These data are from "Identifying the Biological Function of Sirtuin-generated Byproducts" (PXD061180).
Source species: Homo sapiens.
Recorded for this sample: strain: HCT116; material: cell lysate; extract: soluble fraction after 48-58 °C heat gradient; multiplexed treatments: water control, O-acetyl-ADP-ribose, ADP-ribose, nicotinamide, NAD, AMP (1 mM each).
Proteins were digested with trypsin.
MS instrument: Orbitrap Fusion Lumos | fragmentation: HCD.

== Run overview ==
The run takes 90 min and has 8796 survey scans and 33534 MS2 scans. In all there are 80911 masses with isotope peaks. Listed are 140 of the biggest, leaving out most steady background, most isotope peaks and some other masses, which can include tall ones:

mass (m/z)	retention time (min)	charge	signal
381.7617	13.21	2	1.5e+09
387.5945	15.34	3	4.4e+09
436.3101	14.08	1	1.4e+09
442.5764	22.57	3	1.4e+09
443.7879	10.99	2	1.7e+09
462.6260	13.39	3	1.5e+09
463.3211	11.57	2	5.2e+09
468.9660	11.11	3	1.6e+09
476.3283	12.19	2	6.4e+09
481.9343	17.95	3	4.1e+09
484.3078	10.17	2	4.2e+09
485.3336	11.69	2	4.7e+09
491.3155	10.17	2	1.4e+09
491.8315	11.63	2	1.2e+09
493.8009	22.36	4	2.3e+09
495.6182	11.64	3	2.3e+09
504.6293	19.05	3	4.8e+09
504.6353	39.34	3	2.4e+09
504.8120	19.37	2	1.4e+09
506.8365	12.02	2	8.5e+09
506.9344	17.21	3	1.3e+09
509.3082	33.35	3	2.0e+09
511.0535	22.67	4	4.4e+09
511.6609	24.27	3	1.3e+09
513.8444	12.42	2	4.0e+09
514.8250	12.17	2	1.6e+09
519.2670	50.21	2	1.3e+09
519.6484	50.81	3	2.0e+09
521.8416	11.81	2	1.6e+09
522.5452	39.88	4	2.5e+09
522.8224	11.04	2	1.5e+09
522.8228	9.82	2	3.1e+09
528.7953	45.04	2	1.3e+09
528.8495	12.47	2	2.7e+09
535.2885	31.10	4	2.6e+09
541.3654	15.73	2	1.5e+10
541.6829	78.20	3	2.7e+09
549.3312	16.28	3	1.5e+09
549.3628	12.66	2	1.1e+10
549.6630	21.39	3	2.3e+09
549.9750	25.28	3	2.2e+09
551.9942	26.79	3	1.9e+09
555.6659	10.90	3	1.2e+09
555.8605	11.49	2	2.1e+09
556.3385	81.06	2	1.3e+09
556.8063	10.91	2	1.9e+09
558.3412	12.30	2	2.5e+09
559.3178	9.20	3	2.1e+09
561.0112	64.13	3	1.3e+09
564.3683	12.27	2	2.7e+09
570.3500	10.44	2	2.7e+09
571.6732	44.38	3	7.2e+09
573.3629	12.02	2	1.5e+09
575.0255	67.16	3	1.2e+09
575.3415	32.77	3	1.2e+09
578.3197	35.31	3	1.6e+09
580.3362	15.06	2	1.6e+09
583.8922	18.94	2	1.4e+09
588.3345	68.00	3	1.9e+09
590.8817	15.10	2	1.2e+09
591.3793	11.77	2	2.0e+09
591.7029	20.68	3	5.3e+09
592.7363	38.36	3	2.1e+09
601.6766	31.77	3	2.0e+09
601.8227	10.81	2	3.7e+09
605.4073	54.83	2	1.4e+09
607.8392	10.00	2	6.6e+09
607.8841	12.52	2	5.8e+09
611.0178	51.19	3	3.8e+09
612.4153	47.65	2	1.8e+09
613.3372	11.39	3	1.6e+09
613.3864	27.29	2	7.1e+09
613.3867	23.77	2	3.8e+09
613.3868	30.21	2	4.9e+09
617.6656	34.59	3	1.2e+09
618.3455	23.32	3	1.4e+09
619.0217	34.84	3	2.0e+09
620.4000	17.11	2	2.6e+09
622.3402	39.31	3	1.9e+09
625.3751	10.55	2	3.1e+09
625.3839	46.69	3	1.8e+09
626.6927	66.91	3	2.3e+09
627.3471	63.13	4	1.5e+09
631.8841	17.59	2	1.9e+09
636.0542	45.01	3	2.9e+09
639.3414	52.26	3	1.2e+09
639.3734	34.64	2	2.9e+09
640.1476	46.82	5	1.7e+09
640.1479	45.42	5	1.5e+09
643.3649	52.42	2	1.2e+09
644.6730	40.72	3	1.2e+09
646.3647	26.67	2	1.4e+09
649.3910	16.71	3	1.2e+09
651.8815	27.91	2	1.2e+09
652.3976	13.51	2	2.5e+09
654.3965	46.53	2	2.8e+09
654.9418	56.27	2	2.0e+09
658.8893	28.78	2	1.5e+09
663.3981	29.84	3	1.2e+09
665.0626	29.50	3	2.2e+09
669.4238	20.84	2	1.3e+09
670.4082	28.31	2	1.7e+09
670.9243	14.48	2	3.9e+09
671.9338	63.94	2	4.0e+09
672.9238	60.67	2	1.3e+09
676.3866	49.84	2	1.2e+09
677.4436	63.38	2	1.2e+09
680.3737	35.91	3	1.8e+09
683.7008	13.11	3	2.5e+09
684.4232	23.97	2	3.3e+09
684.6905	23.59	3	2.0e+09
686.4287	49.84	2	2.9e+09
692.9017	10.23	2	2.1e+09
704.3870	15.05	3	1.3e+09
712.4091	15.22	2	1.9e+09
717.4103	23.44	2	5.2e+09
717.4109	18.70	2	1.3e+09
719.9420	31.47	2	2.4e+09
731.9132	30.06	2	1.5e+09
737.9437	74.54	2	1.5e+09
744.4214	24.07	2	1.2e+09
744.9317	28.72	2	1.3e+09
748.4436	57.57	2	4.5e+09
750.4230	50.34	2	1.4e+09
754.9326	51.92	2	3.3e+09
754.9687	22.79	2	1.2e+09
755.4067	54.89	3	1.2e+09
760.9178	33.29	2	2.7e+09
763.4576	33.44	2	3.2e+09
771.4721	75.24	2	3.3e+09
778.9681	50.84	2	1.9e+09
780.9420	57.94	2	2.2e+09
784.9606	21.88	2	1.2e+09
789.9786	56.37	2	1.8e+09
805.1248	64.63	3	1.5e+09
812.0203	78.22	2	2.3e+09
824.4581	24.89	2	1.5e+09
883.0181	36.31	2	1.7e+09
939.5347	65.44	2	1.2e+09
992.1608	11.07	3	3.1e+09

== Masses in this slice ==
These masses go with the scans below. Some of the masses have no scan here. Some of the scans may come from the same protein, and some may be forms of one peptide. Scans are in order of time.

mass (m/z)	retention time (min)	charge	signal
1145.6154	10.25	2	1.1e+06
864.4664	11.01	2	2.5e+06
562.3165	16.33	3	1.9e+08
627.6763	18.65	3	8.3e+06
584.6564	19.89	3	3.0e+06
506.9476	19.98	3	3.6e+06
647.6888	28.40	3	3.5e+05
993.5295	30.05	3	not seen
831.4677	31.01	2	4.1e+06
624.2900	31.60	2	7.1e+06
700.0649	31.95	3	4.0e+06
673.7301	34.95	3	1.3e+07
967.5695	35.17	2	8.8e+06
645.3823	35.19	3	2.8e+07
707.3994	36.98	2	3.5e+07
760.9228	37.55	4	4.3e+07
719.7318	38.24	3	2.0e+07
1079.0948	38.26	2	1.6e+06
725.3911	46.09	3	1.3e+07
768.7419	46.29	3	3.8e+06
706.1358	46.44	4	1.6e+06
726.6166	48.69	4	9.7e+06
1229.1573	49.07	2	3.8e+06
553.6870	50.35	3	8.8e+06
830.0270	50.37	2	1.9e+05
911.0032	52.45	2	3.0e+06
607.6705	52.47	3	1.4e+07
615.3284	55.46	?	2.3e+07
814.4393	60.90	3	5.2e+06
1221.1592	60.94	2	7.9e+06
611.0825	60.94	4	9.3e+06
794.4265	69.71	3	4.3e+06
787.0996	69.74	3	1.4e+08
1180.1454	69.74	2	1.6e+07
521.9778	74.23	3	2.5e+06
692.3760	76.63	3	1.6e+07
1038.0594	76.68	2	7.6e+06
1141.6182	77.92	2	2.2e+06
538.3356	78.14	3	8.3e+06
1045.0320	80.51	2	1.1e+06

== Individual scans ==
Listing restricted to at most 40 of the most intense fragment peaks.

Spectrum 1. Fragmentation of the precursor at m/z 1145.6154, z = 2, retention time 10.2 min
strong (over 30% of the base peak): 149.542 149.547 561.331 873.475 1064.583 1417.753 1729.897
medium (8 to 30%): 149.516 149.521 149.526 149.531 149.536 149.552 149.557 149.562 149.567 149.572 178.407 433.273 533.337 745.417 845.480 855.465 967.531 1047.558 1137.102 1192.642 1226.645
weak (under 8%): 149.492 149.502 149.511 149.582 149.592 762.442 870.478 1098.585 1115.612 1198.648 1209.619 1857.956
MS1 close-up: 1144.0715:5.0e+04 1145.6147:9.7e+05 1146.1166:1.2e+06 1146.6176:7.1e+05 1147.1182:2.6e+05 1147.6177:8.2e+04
Peptide matches:
- (tmtpro)-QQPSQPQQPPPTQQAVAR - probable
Source protein: Ataxin-2-like protein (ATXN2L, Q8WWM7)
Fragment ions: b1+ 433.273; a2+ 533.337; b2+ 561.331; b4+ 745.417; a5+ 845.480; b5-H2O+ 855.465; y8+ 870.478; b5+ 873.475; y9+ 967.531; y10-NH3+ 1047.558; y10+ 1064.583; b7+ 1098.585; parent-NH3++ 1137.102; y11+ 1192.642; a8+ 1198.648; b8-NH3+ 1209.619; b8+ 1226.645; y13+ 1417.753; y16+ 1729.897; y17+ 1857.956

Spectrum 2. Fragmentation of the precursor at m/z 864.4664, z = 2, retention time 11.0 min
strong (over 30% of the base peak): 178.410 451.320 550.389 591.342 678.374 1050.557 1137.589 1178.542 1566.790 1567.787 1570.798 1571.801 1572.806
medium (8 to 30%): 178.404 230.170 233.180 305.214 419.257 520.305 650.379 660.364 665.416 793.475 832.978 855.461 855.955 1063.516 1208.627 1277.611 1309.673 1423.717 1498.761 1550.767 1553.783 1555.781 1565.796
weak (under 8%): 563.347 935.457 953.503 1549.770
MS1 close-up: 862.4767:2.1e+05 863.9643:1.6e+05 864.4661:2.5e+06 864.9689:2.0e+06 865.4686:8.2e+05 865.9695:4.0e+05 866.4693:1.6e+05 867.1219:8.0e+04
Peptide matches:
- (tmtpro)-NTASPC(cam)QDVK(tmtpro) - secure
Source protein: Protein Hook homolog 1 (HOOK1, Q9UJC3)
Fragment ions: tag ion 305.214; b1+ 419.257; y1+ 451.320; b2+ 520.305; y2+ 550.389; a3+ 563.347; b3+ 591.342; a4+ 650.379; b4-H2O+ 660.364; y3+ 665.416; b4+ 678.374; y4+ 793.475; parent-H2O++ 855.461; parent-NH3++ 855.955; b6+ 935.457; y5+ 953.503; y6+ 1050.557; b7+ 1063.516; y7+ 1137.589; b8+ 1178.542; y8+ 1208.627; b9+ 1277.611; y9+ 1309.673

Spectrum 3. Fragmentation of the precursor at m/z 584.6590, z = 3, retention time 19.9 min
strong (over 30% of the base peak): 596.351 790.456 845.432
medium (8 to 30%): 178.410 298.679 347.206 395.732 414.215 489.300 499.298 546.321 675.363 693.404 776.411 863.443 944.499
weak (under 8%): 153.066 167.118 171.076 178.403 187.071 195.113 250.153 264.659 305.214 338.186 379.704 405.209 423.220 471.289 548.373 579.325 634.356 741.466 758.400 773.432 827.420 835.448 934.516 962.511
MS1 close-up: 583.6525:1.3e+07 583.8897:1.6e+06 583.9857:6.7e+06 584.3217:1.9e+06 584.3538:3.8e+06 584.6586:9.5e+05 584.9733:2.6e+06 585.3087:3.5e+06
Peptide matches:
- (tmtpro)-PSGETSVPPPPAVGR - secure
Source protein: Ataxin-2-like protein (ATXN2L, Q8WWM7)
Fragment ions: int. PP-CO 167.118; int. GE 187.071; int. PP 195.113; y5++ 250.153; y6++ 298.679; tag ion 305.214; y7++ 347.206; y8++ 395.732; b2-H2O+ 471.289; b2+ 489.300; y5+ 499.298; b3+ 546.321; y6-NH3+ 579.325; y6+ 596.351; b4+ 675.363; y7+ 693.404; b5-H2O+ 758.400; y8-NH3+ 773.432; b5+ 776.411; y8+ 790.456; a6+ 835.448; b6-H2O+ 845.432; b6+ 863.443; a7+ 934.516; b7-H2O+ 944.499; b7+ 962.511

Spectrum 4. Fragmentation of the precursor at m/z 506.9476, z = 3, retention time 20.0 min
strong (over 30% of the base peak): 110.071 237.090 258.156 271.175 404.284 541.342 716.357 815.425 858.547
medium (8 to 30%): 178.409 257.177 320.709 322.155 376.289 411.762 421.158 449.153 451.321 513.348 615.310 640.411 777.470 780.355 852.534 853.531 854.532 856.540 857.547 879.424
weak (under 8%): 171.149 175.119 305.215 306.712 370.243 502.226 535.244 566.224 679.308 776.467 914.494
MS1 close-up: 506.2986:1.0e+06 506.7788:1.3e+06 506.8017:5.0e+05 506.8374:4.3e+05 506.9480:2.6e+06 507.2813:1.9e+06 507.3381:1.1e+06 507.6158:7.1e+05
Peptide matches:
- (tmtpro)-VHVVTLEDM(ox)R - secure
Source protein: RNA-binding protein 12 (RBM12, Q9NTZ6)
Fragment ions: H immonium 110.071; y1+ 175.119; y2-CH4SO+ 258.156; b2++ 271.175; tag ion 305.215; b3++ 320.709; y2+ 322.155; b4++ 370.243; a1+ 376.289; b1+ 404.284; b5-H2O++ 411.762; y4-CH4SO+ 502.226; a2+ 513.348; b2+ 541.342; y4+ 566.224; y5-CH4SO+ 615.310; b3+ 640.411; y5+ 679.308; y6-CH4SO+ 716.357; y6+ 780.355; y7-CH4SO+ 815.425; y7+ 879.424; y8-CH4SO+ 914.494

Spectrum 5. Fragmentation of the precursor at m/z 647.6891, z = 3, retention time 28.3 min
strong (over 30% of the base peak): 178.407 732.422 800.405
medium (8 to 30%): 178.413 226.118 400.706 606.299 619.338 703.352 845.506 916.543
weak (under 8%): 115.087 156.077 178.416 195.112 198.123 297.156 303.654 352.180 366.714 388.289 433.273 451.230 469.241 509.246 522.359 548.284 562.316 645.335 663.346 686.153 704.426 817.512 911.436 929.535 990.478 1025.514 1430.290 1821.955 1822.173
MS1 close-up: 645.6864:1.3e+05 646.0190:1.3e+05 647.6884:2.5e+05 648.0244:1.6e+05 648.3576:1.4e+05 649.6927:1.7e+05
Peptide matches:
- (tmtpro)-GAEGILAPQPPPPQQH - secure
Source protein: Ataxin-2-like protein (ATXN2L, Q8WWM7)
Fragment ions: y1+ 156.077; int. PP 195.112; int. PQ-CO 198.123; int. PQ 226.118; int. APQ 297.156; y5++ 303.654; y6++ 352.180; y7++ 400.706; b2+ 433.273; int. PPQQ 451.230; y4+ 509.246; int. PPPQQ 548.284; b3+ 562.316; y5+ 606.299; b4+ 619.338; int. PPPPQQ 645.335; y6+ 703.352; a5+ 704.426; b5+ 732.422; y7+ 800.405; a6+ 817.512; b6+ 845.506; y8-NH3+ 911.436; b7+ 916.543; y9+ 1025.514

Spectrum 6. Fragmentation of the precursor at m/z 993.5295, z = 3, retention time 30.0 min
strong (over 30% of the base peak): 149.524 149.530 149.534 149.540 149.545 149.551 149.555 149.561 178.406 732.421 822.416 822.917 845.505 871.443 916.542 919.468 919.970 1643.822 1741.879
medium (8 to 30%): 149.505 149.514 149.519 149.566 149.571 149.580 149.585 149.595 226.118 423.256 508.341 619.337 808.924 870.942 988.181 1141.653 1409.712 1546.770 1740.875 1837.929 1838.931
Compared with scan 5, the neutral mass is about 1037.52 Da heavier. Recurring here: that scan's b4+, b5+, b6+ and b7+. Shifted by that mass, divided by the ion's charge: scan 5's y4+ to 1546.770 (y15+ here), y5+ to 1643.822 (y16+ here), y5++ to 822.416 (y16++ here), y6+ to 1740.875 (y17+ here), y6++ to 870.942 (y17++ here).
Peptide matches:
- (tmtpro)-GAEGILAPQPPPPQQHQERPGAAAIGS - probable
Source protein: Ataxin-2-like protein (ATXN2L, Q8WWM7)
Fragment ions: int. PGA 226.118; b4+ 619.337; b5+ 732.421; y16++ 822.416; y16++ 13C 822.917; b6+ 845.505; y17++ 870.942; y17++ 13C 871.443; b7+ 916.542; y18++ 919.468; y18++ 13C 919.970; b9+ 1141.653; y15+ 1546.770; y16+ 1643.822; y17+ 1740.875; y17+ 13C 1741.879; y18+ 1837.929; y18+ 13C 1838.931

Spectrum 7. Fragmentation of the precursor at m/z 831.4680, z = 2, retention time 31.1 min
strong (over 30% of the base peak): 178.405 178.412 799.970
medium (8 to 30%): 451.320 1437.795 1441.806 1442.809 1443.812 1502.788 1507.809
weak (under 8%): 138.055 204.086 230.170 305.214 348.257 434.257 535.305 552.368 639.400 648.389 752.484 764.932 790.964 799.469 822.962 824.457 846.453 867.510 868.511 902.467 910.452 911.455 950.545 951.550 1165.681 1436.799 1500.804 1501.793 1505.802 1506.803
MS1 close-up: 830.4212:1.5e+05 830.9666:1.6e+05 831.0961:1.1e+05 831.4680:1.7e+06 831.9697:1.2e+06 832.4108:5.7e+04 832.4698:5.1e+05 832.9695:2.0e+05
Peptide matches:
- (tmtpro)-ETLM(ox)DLSTK(tmtpro) - probable
Source protein: Carbamoyl-phosphate synthase [ammonia], mitochondrial (CPS1, P31327)
Fragment ions: tag ion 305.214; b1+ 434.257; y1+ 451.320; b2+ 535.305; y2+ 552.368; y3+ 639.400; b3+ 648.389; y4+ 752.484; parent-CH4SO++ 799.469; parent-NH3++ 822.962; b5-CH4SO+ 846.453; y5+ 867.510; y5+ 13C 868.511; b5+ 910.452; y6-CH4SO+ 950.545

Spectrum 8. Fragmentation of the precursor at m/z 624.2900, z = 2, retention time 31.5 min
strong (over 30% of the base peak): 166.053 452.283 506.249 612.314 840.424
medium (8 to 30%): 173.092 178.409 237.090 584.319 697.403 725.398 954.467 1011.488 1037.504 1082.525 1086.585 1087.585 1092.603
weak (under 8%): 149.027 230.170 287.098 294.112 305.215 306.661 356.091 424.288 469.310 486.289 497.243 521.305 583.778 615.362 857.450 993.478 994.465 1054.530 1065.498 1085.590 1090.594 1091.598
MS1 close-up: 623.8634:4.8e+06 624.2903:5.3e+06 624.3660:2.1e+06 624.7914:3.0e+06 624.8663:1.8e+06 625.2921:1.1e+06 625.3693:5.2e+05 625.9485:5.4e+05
Peptide matches:
- (tmtpro)-FC(cam)IDNGAM(ox) - secure
Source protein: tRNA N6-adenosine threonylcarbamoyltransferase (OSGEP, Q9NPF4)
Fragment ions: y1+ 166.053; y2-CH4SO+ 173.092; y2+ 237.090; int. DNG 287.098; y3+ 294.112; tag ion 305.215; a1+ 424.288; b1+ 452.283; a2+ 584.319; b2+ 612.314; a3+ 697.403; b3+ 725.398; b4+ 840.424; b5+ 954.467; b6-H2O+ 993.478; b6-NH3+ 994.465; b6+ 1011.488; a7+ 1054.530; b7-NH3+ 1065.498; b7+ 1082.525

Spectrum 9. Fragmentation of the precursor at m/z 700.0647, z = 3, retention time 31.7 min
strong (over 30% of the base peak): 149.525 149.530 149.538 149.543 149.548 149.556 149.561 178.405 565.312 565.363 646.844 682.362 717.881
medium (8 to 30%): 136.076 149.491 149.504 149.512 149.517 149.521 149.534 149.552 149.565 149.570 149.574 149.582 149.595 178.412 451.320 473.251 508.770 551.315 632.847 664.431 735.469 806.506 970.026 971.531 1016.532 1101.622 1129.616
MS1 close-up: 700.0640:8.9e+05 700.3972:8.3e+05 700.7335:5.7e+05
Peptide matches:
- (tmtpro)-REEPEALYAAVNK(tmtpro) - secure
Source protein: Intersectin-2 (ITSN2, Q9NZM3)
Fragment ions: Y immonium 136.076; y1+ 451.320; b5++ 473.251; b6++ 508.770; b7++ 565.312; y2+ 565.363; b8++ 646.844; y3+ 664.431; b9++ 682.362; b10++ 717.881; y4+ 735.469; y5+ 806.506; b6+ 1016.532; a7+ 1101.622; b7+ 1129.616

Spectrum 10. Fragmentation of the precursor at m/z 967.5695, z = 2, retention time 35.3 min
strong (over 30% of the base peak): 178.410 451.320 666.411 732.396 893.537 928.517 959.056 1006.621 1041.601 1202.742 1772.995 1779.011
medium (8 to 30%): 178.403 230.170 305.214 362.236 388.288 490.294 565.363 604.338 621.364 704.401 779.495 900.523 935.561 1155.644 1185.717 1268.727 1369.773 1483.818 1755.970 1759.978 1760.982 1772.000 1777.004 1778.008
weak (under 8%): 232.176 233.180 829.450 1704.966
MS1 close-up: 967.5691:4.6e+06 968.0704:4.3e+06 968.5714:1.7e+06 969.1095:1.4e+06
Peptide matches:
- (tmtpro)-GQNQPVLNITNK(tmtpro) - secure
Source protein: Carbamoyl-phosphate synthase [ammonia], mitochondrial (CPS1, P31327)
Fragment ions: tag ion 305.214; b1+ 362.236; y1+ 451.320; b2+ 490.294; y2+ 565.363; b3+ 604.338; y3+ 666.411; a4+ 704.401; b4+ 732.396; y4+ 779.495; b5+ 829.450; y5+ 893.537; a6+ 900.523; b6+ 928.517; parent-NH3++ 959.056; y6+ 1006.621; b7+ 1041.601; b8+ 1155.644; y8-NH3+ 1185.717; y8+ 1202.742; b9+ 1268.727; b10+ 1369.773; b11+ 1483.818

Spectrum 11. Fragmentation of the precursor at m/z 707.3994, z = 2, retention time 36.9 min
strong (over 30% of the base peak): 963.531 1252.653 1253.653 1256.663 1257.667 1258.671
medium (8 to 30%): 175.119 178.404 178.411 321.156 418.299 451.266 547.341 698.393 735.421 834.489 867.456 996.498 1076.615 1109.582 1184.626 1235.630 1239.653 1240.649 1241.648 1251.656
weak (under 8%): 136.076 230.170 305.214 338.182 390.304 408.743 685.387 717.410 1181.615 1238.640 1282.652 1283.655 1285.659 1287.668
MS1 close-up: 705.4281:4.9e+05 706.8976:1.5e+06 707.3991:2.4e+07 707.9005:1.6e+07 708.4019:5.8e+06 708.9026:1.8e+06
Peptide matches:
- (tmtpro)-LESTVEIYR - secure
Source protein: Protein Hook homolog 1 (HOOK1, Q9UJC3)
Fragment ions: Y immonium 136.076; y1+ 175.119; tag ion 305.214; y2-NH3+ 321.156; y2+ 338.182; a1+ 390.304; b1+ 418.299; y3+ 451.266; b2+ 547.341; parent-H2O++ 698.393; b4-H2O+ 717.410; b4+ 735.421; b5+ 834.489; y7+ 867.456; b6+ 963.531; y8+ 996.498; b7+ 1076.615

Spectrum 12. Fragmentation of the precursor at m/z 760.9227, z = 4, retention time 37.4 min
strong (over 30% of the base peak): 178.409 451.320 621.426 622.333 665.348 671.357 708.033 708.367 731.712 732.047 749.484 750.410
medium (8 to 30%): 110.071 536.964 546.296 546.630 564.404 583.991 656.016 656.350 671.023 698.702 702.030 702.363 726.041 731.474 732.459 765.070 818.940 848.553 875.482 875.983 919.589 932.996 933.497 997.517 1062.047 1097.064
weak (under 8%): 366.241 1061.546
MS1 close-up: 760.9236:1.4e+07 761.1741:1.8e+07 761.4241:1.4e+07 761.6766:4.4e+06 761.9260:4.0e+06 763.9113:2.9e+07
Peptide matches:
- (tmtpro)-LAAQENRPVTDHLDEQAVQGLK(tmtpro) - secure
Source protein: Tubulin-specific chaperone D (TBCD, Q9BTW9)
Fragment ions: H immonium 110.071; y1+ 451.320; b12+++ 546.296; b12+++ 13C 546.630; y2+ 564.404; b13+++ 583.991; y3+ 621.426; b14+++ 622.333; b15+++ 665.348; b16+++ 708.033; b16+++ 13C 708.367; y4-H2O+ 731.474; b17+++ 731.712; b17+++ 13C 732.047; y4-NH3+ 732.459; y4+ 749.484; b11++ 750.410; b12++ 818.940; y5+ 848.553; b13++ 875.482; b13++ 13C 875.983; y6+ 919.589; b14++ 932.996; b14++ 13C 933.497; b15++ 997.517; b16++ 1061.546; b16++ 13C 1062.047; b17++ 1097.064

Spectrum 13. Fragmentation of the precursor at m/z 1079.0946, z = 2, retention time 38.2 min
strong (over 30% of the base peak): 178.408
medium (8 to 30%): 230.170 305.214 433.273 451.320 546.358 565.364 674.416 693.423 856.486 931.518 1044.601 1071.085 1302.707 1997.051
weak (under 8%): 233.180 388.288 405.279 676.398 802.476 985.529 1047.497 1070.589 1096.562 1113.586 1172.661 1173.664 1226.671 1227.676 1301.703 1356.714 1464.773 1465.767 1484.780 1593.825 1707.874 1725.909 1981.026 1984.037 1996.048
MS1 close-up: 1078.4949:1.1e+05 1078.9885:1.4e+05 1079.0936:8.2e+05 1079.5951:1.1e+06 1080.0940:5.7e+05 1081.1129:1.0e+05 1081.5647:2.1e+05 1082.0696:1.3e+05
Peptide matches:
- (tmtpro)-QLQQELQEYQNK(tmtpro) - secure
Source protein: Intersectin-2 (ITSN2, Q9NZM3)
Fragment ions: tag ion 305.214; a1+ 405.279; b1+ 433.273; y1+ 451.320; b2+ 546.358; y2+ 565.364; b3+ 674.416; y3-NH3+ 676.398; y3+ 693.423; b4+ 802.476; y4+ 856.486; b5+ 931.518; y5+ 985.529; b6+ 1044.601; parent-NH3++ 1070.589; y6-NH3+ 1096.562; y6+ 1113.586; b7+ 1172.661; b7+ 13C 1173.664; y7+ 1226.671; y7+ 13C 1227.676; b8+ 1301.703; b8+ 13C 1302.707; b9+ 1464.773; y9-H2O+ 1465.767; y10-H2O+ 1593.825; y11-NH3+ 1707.874

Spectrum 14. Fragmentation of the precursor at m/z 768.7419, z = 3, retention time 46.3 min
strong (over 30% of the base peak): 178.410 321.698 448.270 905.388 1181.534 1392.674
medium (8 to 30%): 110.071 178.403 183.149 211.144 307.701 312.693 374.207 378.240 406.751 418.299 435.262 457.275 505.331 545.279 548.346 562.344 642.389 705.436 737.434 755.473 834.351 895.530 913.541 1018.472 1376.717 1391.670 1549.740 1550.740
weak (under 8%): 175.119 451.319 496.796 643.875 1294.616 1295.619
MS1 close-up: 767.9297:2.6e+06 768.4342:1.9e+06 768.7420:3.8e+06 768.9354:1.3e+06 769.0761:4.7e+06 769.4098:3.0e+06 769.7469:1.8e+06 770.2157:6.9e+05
Peptide matches:
- (tmtpro)-ISHLGTPLYLAC(cam)ENQQR - secure
Source protein: Ankyrin repeat and SOCS box protein 9 (ASB9, Q96DX5)
Fragment ions: H immonium 110.071; y1+ 175.119; int. PL-CO 183.149; int. PL 211.144; b3-H2O++ 312.693; b3++ 321.698; int. PLY 374.207; b4++ 378.240; b5++ 406.751; b1+ 418.299; b6-H2O++ 448.270; b6++ 457.275; b7-H2O++ 496.796; b2+ 505.331; y4+ 545.279; b8++ 562.344; b3+ 642.389; b9++ 643.875; b4+ 755.473; y6+ 834.351; b6-H2O+ 895.530; y7+ 905.388; b6+ 913.541; y8+ 1018.472; y9+ 1181.534; y10+ 1294.616; y10+ 13C 1295.619; y11+ 1391.670; y11+ 13C 1392.674; y13+ 1549.740; y13+ 13C 1550.740

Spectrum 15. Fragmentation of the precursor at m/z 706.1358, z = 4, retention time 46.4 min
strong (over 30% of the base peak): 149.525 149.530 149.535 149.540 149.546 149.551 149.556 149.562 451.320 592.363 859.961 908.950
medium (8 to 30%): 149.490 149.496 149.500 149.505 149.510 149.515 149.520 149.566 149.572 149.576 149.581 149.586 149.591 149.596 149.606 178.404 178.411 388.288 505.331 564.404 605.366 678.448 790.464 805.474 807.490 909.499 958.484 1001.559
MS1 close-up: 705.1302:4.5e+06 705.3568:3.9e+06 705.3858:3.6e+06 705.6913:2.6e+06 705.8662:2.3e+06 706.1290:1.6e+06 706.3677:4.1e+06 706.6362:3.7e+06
Peptide matches:
- (tmtpro)-TVSPGS(ph)VSPIHGQGQVVENLK(tmtpro) - uncertain
- (tmtpro)-TVSPGSVS(ph)PIHGQGQVVENLK(tmtpro) - outside chance
The fragments leave the site open.
Source protein: Intersectin-2 (ITSN2, Q9NZM3), if the peptide is right
Fragment ions (top candidate): y1+ 451.320; b2+ 505.331; y2+ 564.404; b3+ 592.363; y3+ 678.448; y4-NH3+ 790.464; y4+ 807.490; b15-H3PO4++ 859.961; b15++ 908.950; b16-H3PO4++ 909.499; b16++ 958.484; b8-H3PO4+ 1001.559

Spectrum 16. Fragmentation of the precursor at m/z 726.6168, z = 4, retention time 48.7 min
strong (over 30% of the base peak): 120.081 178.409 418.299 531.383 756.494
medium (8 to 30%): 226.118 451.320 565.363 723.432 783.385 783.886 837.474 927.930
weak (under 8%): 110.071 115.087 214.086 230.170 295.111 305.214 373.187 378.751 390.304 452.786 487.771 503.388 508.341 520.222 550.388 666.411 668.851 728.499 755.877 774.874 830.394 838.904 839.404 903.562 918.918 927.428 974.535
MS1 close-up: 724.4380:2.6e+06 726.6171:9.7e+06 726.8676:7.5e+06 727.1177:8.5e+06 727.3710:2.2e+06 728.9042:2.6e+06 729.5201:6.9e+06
Peptide matches:
- (tmtpro)-IIPQFM(ox)C(cam)QGGDFTNHNGTGGK(tmtpro) - secure
Source protein: Peptidyl-prolyl cis-trans isomerase E (PPIE, Q9UNP9)
Fragment ions: H immonium 110.071; F immonium 120.081; int. PQ 226.118; int. FM(ox) 295.111; tag ion 305.214; int. PQF 373.187; a1+ 390.304; b1+ 418.299; y1+ 451.320; y7++ 487.771; a2+ 503.388; y2+ 508.341; int. PQFM(ox) 520.222; b2+ 531.383; y3+ 565.363; y4+ 666.411; y10++ 668.851; y5+ 723.432; a4+ 728.499; b4+ 756.494; y13-NH3++ 774.874; y13++ 783.385; y13++ 13C 783.886; y6+ 837.474; y14-NH3++ 838.904; y14-NH3++ 13C 839.404; b5+ 903.562; y15-NH3++ 918.918; y15++ 927.428; y15++ 13C 927.930; y7+ 974.535

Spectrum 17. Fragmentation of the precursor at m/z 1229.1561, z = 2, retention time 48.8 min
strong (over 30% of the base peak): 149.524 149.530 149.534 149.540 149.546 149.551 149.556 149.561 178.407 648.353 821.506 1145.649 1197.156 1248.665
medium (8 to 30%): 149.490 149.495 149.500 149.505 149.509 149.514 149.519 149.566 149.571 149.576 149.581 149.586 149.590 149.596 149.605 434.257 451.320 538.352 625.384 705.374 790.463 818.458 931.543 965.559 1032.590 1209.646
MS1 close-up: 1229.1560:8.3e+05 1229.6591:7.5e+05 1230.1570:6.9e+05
Peptide matches:
- (tmtpro)-EVDGLLTSEPM(ox)GSPVSSK(tmtpro) - secure
Source protein: Ataxin-2-like protein (ATXN2L, Q8WWM7)
Fragment ions: b1+ 434.257; y1+ 451.320; y2+ 538.352; y3+ 625.384; b3+ 648.353; b4+ 705.374; a5+ 790.463; b5+ 818.458; y5+ 821.506; b6+ 931.543; y7+ 965.559; b7+ 1032.590; y9-CH4SO+ 1145.649; parent-CH4SO++ 1197.156; y9+ 1209.646; b9+ 1248.665

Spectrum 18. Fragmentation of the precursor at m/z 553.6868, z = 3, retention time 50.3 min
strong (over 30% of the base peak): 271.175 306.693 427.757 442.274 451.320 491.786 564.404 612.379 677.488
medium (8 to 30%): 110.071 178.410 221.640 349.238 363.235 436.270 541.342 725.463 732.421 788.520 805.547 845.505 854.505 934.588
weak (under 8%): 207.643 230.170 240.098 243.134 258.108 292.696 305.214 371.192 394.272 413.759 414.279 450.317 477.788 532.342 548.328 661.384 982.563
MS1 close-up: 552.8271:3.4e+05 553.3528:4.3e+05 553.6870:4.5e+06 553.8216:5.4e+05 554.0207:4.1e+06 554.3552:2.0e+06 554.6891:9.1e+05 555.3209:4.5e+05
Peptide matches:
- (tmtpro)-HVAIEQLLK(tmtpro) - secure
Source protein: Protein EURL homolog (EURL, Q9NYK6)
Fragment ions: H immonium 110.071; b1++ 221.640; int. EQ-H2O 240.098; int. IE 243.134; int. EQ 258.108; b2++ 271.175; tag ion 305.214; b3++ 306.693; b4++ 363.235; int. IEQ 371.192; a1+ 414.279; b5++ 427.757; b1+ 442.274; y1+ 451.320; b6++ 491.786; b2+ 541.342; b7++ 548.328; y2+ 564.404; b3+ 612.379; y3+ 677.488; b4+ 725.463; y4-NH3+ 788.520; y4+ 805.547; b5+ 854.505; y5+ 934.588; b6+ 982.563

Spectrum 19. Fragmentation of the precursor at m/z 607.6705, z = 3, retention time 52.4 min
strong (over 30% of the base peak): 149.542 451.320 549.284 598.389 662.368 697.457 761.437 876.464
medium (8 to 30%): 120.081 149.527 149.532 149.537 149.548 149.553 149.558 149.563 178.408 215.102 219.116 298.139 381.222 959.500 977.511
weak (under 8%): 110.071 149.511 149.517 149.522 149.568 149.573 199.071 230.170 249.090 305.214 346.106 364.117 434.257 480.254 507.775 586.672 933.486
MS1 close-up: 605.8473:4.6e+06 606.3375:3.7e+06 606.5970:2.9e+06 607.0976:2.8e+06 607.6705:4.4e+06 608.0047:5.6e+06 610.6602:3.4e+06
Peptide matches:
- (tmtpro)-EDIVDTM(ox)VFK(tmtpro) - secure
Source protein: Ataxin-2-like protein (ATXN2L, Q8WWM7)
Fragment ions: F immonium 120.081; int. VD 215.102; int. TM(ox) 249.090; tag ion 305.214; int. DTM(ox)-H2O 346.106; int. DTM(ox) 364.117; b1+ 434.257; y1+ 451.320; b2+ 549.284; y2+ 598.389; b3+ 662.368; y3+ 697.457; b4+ 761.437; b5+ 876.464; b6-H2O+ 959.500; b6+ 977.511

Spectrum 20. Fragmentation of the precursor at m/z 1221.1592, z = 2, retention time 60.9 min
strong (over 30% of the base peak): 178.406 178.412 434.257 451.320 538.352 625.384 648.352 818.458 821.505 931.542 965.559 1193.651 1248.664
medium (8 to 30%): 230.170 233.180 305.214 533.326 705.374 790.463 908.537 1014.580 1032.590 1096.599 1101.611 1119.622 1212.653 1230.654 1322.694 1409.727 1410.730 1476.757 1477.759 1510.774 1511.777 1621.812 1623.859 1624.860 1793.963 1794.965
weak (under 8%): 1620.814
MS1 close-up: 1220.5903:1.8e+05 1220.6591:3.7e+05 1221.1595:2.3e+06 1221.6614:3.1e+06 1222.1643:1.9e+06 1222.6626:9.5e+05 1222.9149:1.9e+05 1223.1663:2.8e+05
Relative to scan 17, the neutral mass is about 15.99 Da lighter. Recurring here: that scan's b6+, b7+, b9+, y1+, y2+, y3+, y5+ and y7+. Moved by the same mass: scan 17's y9+ to 1193.651.
Peptide matches:
- (tmtpro)-EVDGLLTSEPMGSPVSSK(tmtpro) - secure
Source protein: Ataxin-2-like protein (ATXN2L, Q8WWM7)
Fragment ions: tag ion 305.214; b1+ 434.257; y1+ 451.320; b2+ 533.326; y2+ 538.352; y3+ 625.384; b3+ 648.352; b4+ 705.374; a5+ 790.463; b5+ 818.458; y5+ 821.505; y6+ 908.537; b6+ 931.542; y7+ 965.559; b7-H2O+ 1014.580; b7+ 1032.590; y8+ 1096.599; b8-H2O+ 1101.611; b8+ 1119.622; y9+ 1193.651; parent-NH3++ 1212.653; b9-H2O+ 1230.654; b9+ 1248.664; y10+ 1322.694; y11+ 1409.727; y11+ 13C 1410.730; b11+ 1476.757; b11+ 13C 1477.759; y12+ 1510.774; y12+ 13C 1511.777; b13+ 1620.814; b13+ 13C 1621.812; y13+ 1623.859; y13+ 13C 1624.860; y15+ 1793.963; y15+ 13C 1794.965

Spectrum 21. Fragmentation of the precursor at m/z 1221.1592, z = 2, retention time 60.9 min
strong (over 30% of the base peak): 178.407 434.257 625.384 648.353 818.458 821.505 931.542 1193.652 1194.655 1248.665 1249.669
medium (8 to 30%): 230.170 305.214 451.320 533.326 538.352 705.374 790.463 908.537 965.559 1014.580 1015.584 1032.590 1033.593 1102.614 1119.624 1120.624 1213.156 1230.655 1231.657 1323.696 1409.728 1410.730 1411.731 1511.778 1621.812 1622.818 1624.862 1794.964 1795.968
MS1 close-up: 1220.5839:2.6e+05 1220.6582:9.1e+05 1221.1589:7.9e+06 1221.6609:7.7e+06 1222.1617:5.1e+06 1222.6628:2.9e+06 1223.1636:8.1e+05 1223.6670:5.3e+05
The same precursor as scan 20 and at about the same time. Shared peaks include scan 20's y1+, y2+, y3+, y5+, y6+, y7+, y9+ and y11+.
Peptide matches:
- (tmtpro)-EVDGLLTSEPMGSPVSSK(tmtpro) - secure
Source protein: Ataxin-2-like protein (ATXN2L, Q8WWM7)
Fragment ions: tag ion 305.214; b1+ 434.257; y1+ 451.320; b2+ 533.326; y2+ 538.352; y3+ 625.384; b3+ 648.353; b4+ 705.374; a5+ 790.463; b5+ 818.458; y5+ 821.505; y6+ 908.537; b6+ 931.542; y7+ 965.559; b7-H2O+ 1014.580; b7-H2O+ 13C 1015.584; b7+ 1032.590; b7+ 13C 1033.593; b8+ 1119.624; b8+ 13C 1120.624; y9+ 1193.652; b9-H2O+ 1230.655; b9-H2O+ 13C 1231.657; b9+ 1248.665; b9+ 13C 1249.669; y11+ 1409.728

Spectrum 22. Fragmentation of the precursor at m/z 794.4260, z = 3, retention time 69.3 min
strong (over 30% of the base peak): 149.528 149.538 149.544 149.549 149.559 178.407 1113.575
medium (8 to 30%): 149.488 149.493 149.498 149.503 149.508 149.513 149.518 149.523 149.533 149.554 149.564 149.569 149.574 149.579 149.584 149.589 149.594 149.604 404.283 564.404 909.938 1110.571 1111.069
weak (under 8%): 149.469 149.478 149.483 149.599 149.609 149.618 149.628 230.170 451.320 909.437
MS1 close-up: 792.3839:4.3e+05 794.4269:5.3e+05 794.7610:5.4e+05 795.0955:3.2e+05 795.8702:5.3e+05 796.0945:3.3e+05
Peptide matches: none found

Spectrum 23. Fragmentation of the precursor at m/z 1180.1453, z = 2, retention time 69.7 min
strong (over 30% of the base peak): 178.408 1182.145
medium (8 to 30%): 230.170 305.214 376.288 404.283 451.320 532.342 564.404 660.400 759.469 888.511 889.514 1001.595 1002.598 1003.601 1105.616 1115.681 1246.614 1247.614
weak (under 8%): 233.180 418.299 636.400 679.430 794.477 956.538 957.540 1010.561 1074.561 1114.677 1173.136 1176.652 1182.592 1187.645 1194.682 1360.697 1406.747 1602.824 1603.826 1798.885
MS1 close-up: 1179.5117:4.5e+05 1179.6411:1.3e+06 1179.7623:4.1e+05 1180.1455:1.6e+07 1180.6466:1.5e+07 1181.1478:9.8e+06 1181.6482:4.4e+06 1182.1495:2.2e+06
Peptide matches:
- (tmtpro)-VQQVELIC(cam)EYNDLK(tmtpro) - secure
Source protein: Putative E3 ubiquitin-protein ligase UBR7 (UBR7, Q8N806)
Fragment ions: tag ion 305.214; a1+ 376.288; b1+ 404.283; y1+ 451.320; b2+ 532.342; y2+ 564.404; b3+ 660.400; y3+ 679.430; b4+ 759.469; b5+ 888.511; y5+ 956.538; y5+ 13C 957.540; b6+ 1001.595; b6+ 13C 1002.598; b6+ 13C2 1003.601; b7+ 1114.677

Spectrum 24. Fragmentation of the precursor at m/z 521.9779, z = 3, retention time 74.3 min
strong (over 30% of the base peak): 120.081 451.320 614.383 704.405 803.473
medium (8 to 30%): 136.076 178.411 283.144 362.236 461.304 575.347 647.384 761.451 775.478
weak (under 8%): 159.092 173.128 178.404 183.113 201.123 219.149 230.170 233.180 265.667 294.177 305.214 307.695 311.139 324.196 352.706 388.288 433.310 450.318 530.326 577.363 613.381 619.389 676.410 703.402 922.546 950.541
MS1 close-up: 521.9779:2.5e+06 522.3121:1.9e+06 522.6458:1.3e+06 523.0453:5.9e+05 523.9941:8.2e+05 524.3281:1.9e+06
Peptide matches:
- (tmtpro)-GVWGVFYK(tmtpro) - secure
Source protein: Protein kish-B (TMEM167B, Q9NRX6)
Fragment ions: F immonium 120.081; Y immonium 136.076; W immonium 159.092; int. FY-CO 283.144; tag ion 305.214; y2++ 307.695; int. FY 311.139; b1+ 362.236; a2+ 433.310; y1+ 451.320; b2+ 461.304; y2+ 614.383; a3+ 619.389; b3+ 647.384; a4+ 676.410; b4+ 704.405; y3+ 761.451; a5+ 775.478; b5+ 803.473; a6+ 922.546; b6+ 950.541

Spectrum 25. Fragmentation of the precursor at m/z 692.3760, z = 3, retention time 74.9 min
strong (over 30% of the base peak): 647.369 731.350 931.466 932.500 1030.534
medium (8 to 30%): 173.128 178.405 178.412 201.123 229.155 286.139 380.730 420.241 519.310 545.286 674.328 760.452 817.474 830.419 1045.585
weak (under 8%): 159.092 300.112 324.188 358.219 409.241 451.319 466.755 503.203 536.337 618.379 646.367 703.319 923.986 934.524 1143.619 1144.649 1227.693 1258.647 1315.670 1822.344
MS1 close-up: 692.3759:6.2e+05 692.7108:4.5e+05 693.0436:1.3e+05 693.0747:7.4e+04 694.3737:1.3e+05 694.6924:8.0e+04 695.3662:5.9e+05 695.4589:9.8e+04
Peptide matches:
- (tmtpro)-DVQIGDIVTVGEC(cam)RPL - secure
Source protein: Small ribosomal subunit protein uS17 (RPS11, P62280)
Fragment ions: int. VT-CO 173.128; int. VT 201.123; y2+ 229.155; int. IGD 286.139; b1+ 420.241; int. GEC(cam)R 503.203; b2+ 519.310; y4+ 545.286; b3+ 647.369; y5+ 674.328; y6+ 731.350; b4+ 760.452; b5+ 817.474; y7+ 830.419; b14++ 923.986; y8+ 931.466; b6+ 932.500; y9+ 1030.534; b7+ 1045.585; y10+ 1143.619; b8+ 1144.649; b9-H2O+ 1227.693; y11+ 1258.647; y12+ 1315.670

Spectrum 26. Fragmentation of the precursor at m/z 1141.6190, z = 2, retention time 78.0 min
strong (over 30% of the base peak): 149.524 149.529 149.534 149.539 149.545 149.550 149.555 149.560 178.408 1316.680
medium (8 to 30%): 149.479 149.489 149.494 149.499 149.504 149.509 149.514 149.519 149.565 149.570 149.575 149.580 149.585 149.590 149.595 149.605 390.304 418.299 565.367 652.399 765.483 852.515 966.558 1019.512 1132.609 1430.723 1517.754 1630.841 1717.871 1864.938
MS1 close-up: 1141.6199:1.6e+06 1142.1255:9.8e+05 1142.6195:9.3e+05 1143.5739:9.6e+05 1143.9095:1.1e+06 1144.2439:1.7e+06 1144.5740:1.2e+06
Peptide matches:
- (tmtpro)-LFSLSNPSLSTTNLSGPSR - probable
Source protein: CREB-regulated transcription coactivator 3 (CRTC3, Q6UUV7)
Fragment ions: a1+ 390.304; b1+ 418.299; b2+ 565.367; b3+ 652.399; b4+ 765.483; b5+ 852.515; b6+ 966.558; y10+ 1019.512; y13+ 1316.680; y14+ 1430.723; y15+ 1517.754; y16+ 1630.841; y17+ 1717.871; y18+ 1864.938

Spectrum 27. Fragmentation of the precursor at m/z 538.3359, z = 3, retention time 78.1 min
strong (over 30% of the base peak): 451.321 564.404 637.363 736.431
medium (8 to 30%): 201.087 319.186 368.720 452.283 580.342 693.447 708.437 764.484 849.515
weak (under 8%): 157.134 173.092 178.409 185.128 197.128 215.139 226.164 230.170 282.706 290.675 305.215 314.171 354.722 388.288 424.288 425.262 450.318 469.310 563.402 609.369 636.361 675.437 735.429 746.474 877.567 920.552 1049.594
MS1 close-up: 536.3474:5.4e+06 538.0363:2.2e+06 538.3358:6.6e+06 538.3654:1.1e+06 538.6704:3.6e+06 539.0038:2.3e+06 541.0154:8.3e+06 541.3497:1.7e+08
Peptide matches:
- (tmtpro)-FQGVIAELK(tmtpro) - secure
Source protein: Collagen alpha-1(XVIII) chain (COL18A1, P39060)
Fragment ions: int. IA-CO 157.134; int. AE-CO 173.092; int. IA 185.128; int. AE 201.087; y1++ 226.164; y2++ 282.706; tag ion 305.215; int. IAE 314.171; a1+ 424.288; y1+ 451.321; b1+ 452.283; y2+ 564.404; b2+ 580.342; a3+ 609.369; b3+ 637.363; y3-H2O+ 675.437; y3+ 693.447; a4+ 708.437; b4+ 736.431; y4-H2O+ 746.474; y4+ 764.484; b5+ 849.515; y5+ 877.567; b6+ 920.552; b7+ 1049.594

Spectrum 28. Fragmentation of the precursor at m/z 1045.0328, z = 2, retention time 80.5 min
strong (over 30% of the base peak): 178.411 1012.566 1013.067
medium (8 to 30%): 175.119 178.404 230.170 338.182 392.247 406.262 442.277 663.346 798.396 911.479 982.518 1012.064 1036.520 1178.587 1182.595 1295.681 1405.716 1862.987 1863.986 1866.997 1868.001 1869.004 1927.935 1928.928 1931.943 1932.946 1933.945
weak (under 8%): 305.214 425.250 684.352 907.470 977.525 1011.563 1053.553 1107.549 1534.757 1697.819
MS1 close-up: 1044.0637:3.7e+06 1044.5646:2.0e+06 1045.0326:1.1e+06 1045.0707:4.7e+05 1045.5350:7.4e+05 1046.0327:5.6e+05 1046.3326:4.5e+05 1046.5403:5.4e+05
Peptide matches:
- (tmtpro)-SYENLAAEIMPVEYR - secure
Source protein: Protein Hook homolog 1 (HOOK1, Q9UJC3)
Fragment ions: y1+ 175.119; tag ion 305.214; y2+ 338.182; b1+ 392.247; y5+ 663.346; b3+ 684.352; b4+ 798.396; y7+ 907.470; b5+ 911.479; b6+ 982.518; y8+ 1036.520; b7+ 1053.553; y9+ 1107.549; y10+ 1178.587; b8+ 1182.595; b9+ 1295.681; y12+ 1405.716; y13+ 1534.757; y14+ 1697.819

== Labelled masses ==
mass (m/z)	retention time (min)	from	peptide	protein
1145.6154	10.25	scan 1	(tmtpro)-QQPSQPQQPPPTQQAVAR	ATXN2L
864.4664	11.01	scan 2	(tmtpro)-NTASPC(cam)QDVK(tmtpro)	HOOK1
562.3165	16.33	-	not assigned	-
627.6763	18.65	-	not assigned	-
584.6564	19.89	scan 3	(tmtpro)-PSGETSVPPPPAVGR	ATXN2L
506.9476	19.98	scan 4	(tmtpro)-VHVVTLEDM(ox)R	RBM12
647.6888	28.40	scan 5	(tmtpro)-GAEGILAPQPPPPQQH	ATXN2L
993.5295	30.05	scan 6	(tmtpro)-GAEGILAPQPPPPQQHQERPGAAAIGS	ATXN2L
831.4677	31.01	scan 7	(tmtpro)-ETLM(ox)DLSTK(tmtpro)	CPS1
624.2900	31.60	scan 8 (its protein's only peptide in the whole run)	(tmtpro)-FC(cam)IDNGAM(ox)	OSGEP (rests on one peptide)
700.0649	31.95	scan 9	(tmtpro)-REEPEALYAAVNK(tmtpro)	ITSN2
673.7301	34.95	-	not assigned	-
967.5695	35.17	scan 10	(tmtpro)-GQNQPVLNITNK(tmtpro)	CPS1
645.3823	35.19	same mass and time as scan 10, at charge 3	(tmtpro)-GQNQPVLNITNK(tmtpro)	CPS1
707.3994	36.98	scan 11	(tmtpro)-LESTVEIYR	HOOK1
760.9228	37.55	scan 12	(tmtpro)-LAAQENRPVTDHLDEQAVQGLK(tmtpro)	TBCD
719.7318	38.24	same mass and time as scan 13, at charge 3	(tmtpro)-QLQQELQEYQNK(tmtpro)	ITSN2
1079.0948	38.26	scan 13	(tmtpro)-QLQQELQEYQNK(tmtpro)	ITSN2
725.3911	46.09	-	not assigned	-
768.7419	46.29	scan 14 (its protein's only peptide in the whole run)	(tmtpro)-ISHLGTPLYLAC(cam)ENQQR	ASB9 (rests on one peptide)
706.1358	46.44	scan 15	(tmtpro)-TVSPGS(ph)VSPIHGQGQVVENLK(tmtpro) (only a guess)	ITSN2, if the peptide is right
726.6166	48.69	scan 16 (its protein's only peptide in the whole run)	(tmtpro)-IIPQFM(ox)C(cam)QGGDFTNHNGTGGK(tmtpro)	PPIE (rests on one peptide)
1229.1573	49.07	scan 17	(tmtpro)-EVDGLLTSEPM(ox)GSPVSSK(tmtpro)	ATXN2L
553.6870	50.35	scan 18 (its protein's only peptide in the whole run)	(tmtpro)-HVAIEQLLK(tmtpro)	EURL (rests on one peptide)
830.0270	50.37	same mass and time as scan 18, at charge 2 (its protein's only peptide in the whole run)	(tmtpro)-HVAIEQLLK(tmtpro)	EURL (rests on one peptide)
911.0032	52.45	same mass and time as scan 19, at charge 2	(tmtpro)-EDIVDTM(ox)VFK(tmtpro)	ATXN2L
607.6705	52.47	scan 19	(tmtpro)-EDIVDTM(ox)VFK(tmtpro)	ATXN2L
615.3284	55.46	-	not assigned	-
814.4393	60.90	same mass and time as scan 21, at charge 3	(tmtpro)-EVDGLLTSEPMGSPVSSK(tmtpro)	ATXN2L
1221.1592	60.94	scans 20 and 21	(tmtpro)-EVDGLLTSEPMGSPVSSK(tmtpro)	ATXN2L
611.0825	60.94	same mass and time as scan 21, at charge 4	(tmtpro)-EVDGLLTSEPMGSPVSSK(tmtpro)	ATXN2L
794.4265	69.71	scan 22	not assigned	-
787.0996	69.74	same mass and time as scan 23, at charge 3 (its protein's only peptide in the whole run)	(tmtpro)-VQQVELIC(cam)EYNDLK(tmtpro)	UBR7 (rests on one peptide)
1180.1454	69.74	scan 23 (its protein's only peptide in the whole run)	(tmtpro)-VQQVELIC(cam)EYNDLK(tmtpro)	UBR7 (rests on one peptide)
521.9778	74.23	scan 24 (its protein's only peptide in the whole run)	(tmtpro)-GVWGVFYK(tmtpro)	TMEM167B (rests on one peptide)
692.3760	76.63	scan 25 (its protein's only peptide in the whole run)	(tmtpro)-DVQIGDIVTVGEC(cam)RPL	RPS11 (rests on one peptide)
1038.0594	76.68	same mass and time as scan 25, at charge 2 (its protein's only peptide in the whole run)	(tmtpro)-DVQIGDIVTVGEC(cam)RPL	RPS11 (rests on one peptide)
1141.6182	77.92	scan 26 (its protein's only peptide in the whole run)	(tmtpro)-LFSLSNPSLSTTNLSGPSR	CRTC3 (rests on one peptide)
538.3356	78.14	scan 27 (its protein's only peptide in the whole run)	(tmtpro)-FQGVIAELK(tmtpro)	COL18A1 (rests on one peptide)
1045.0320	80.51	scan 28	(tmtpro)-SYENLAAEIMPVEYR	HOOK1

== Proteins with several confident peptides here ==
- Scans 1, 3, 5, 6, 17, 19, 20 and 21: 6 peptides of Ataxin-2-like protein (ATXN2L, Q8WWM7). These scans cover residues 8-25, 72-98, 177-186, 429-443 and 582-599 of its 1075 residues.
- Scans 2, 11 and 28: 3 peptides of Protein Hook homolog 1 (HOOK1, Q9UJC3). These scans cover residues 26-35, 319-327 and 450-464 of its 728 residues.
- Scans 7 and 10: 2 peptides of Carbamoyl-phosphate synthase [ammonia], mitochondrial (CPS1, P31327). These scans cover residues 317-328 and 604-612 of its 1500 residues.
- Scans 9 and 13: 2 peptides of Intersectin-2 (ITSN2, Q9NZM3). These scans cover residues 539-550 and 961-973 of its 1697 residues. Scan 15 may belong here too.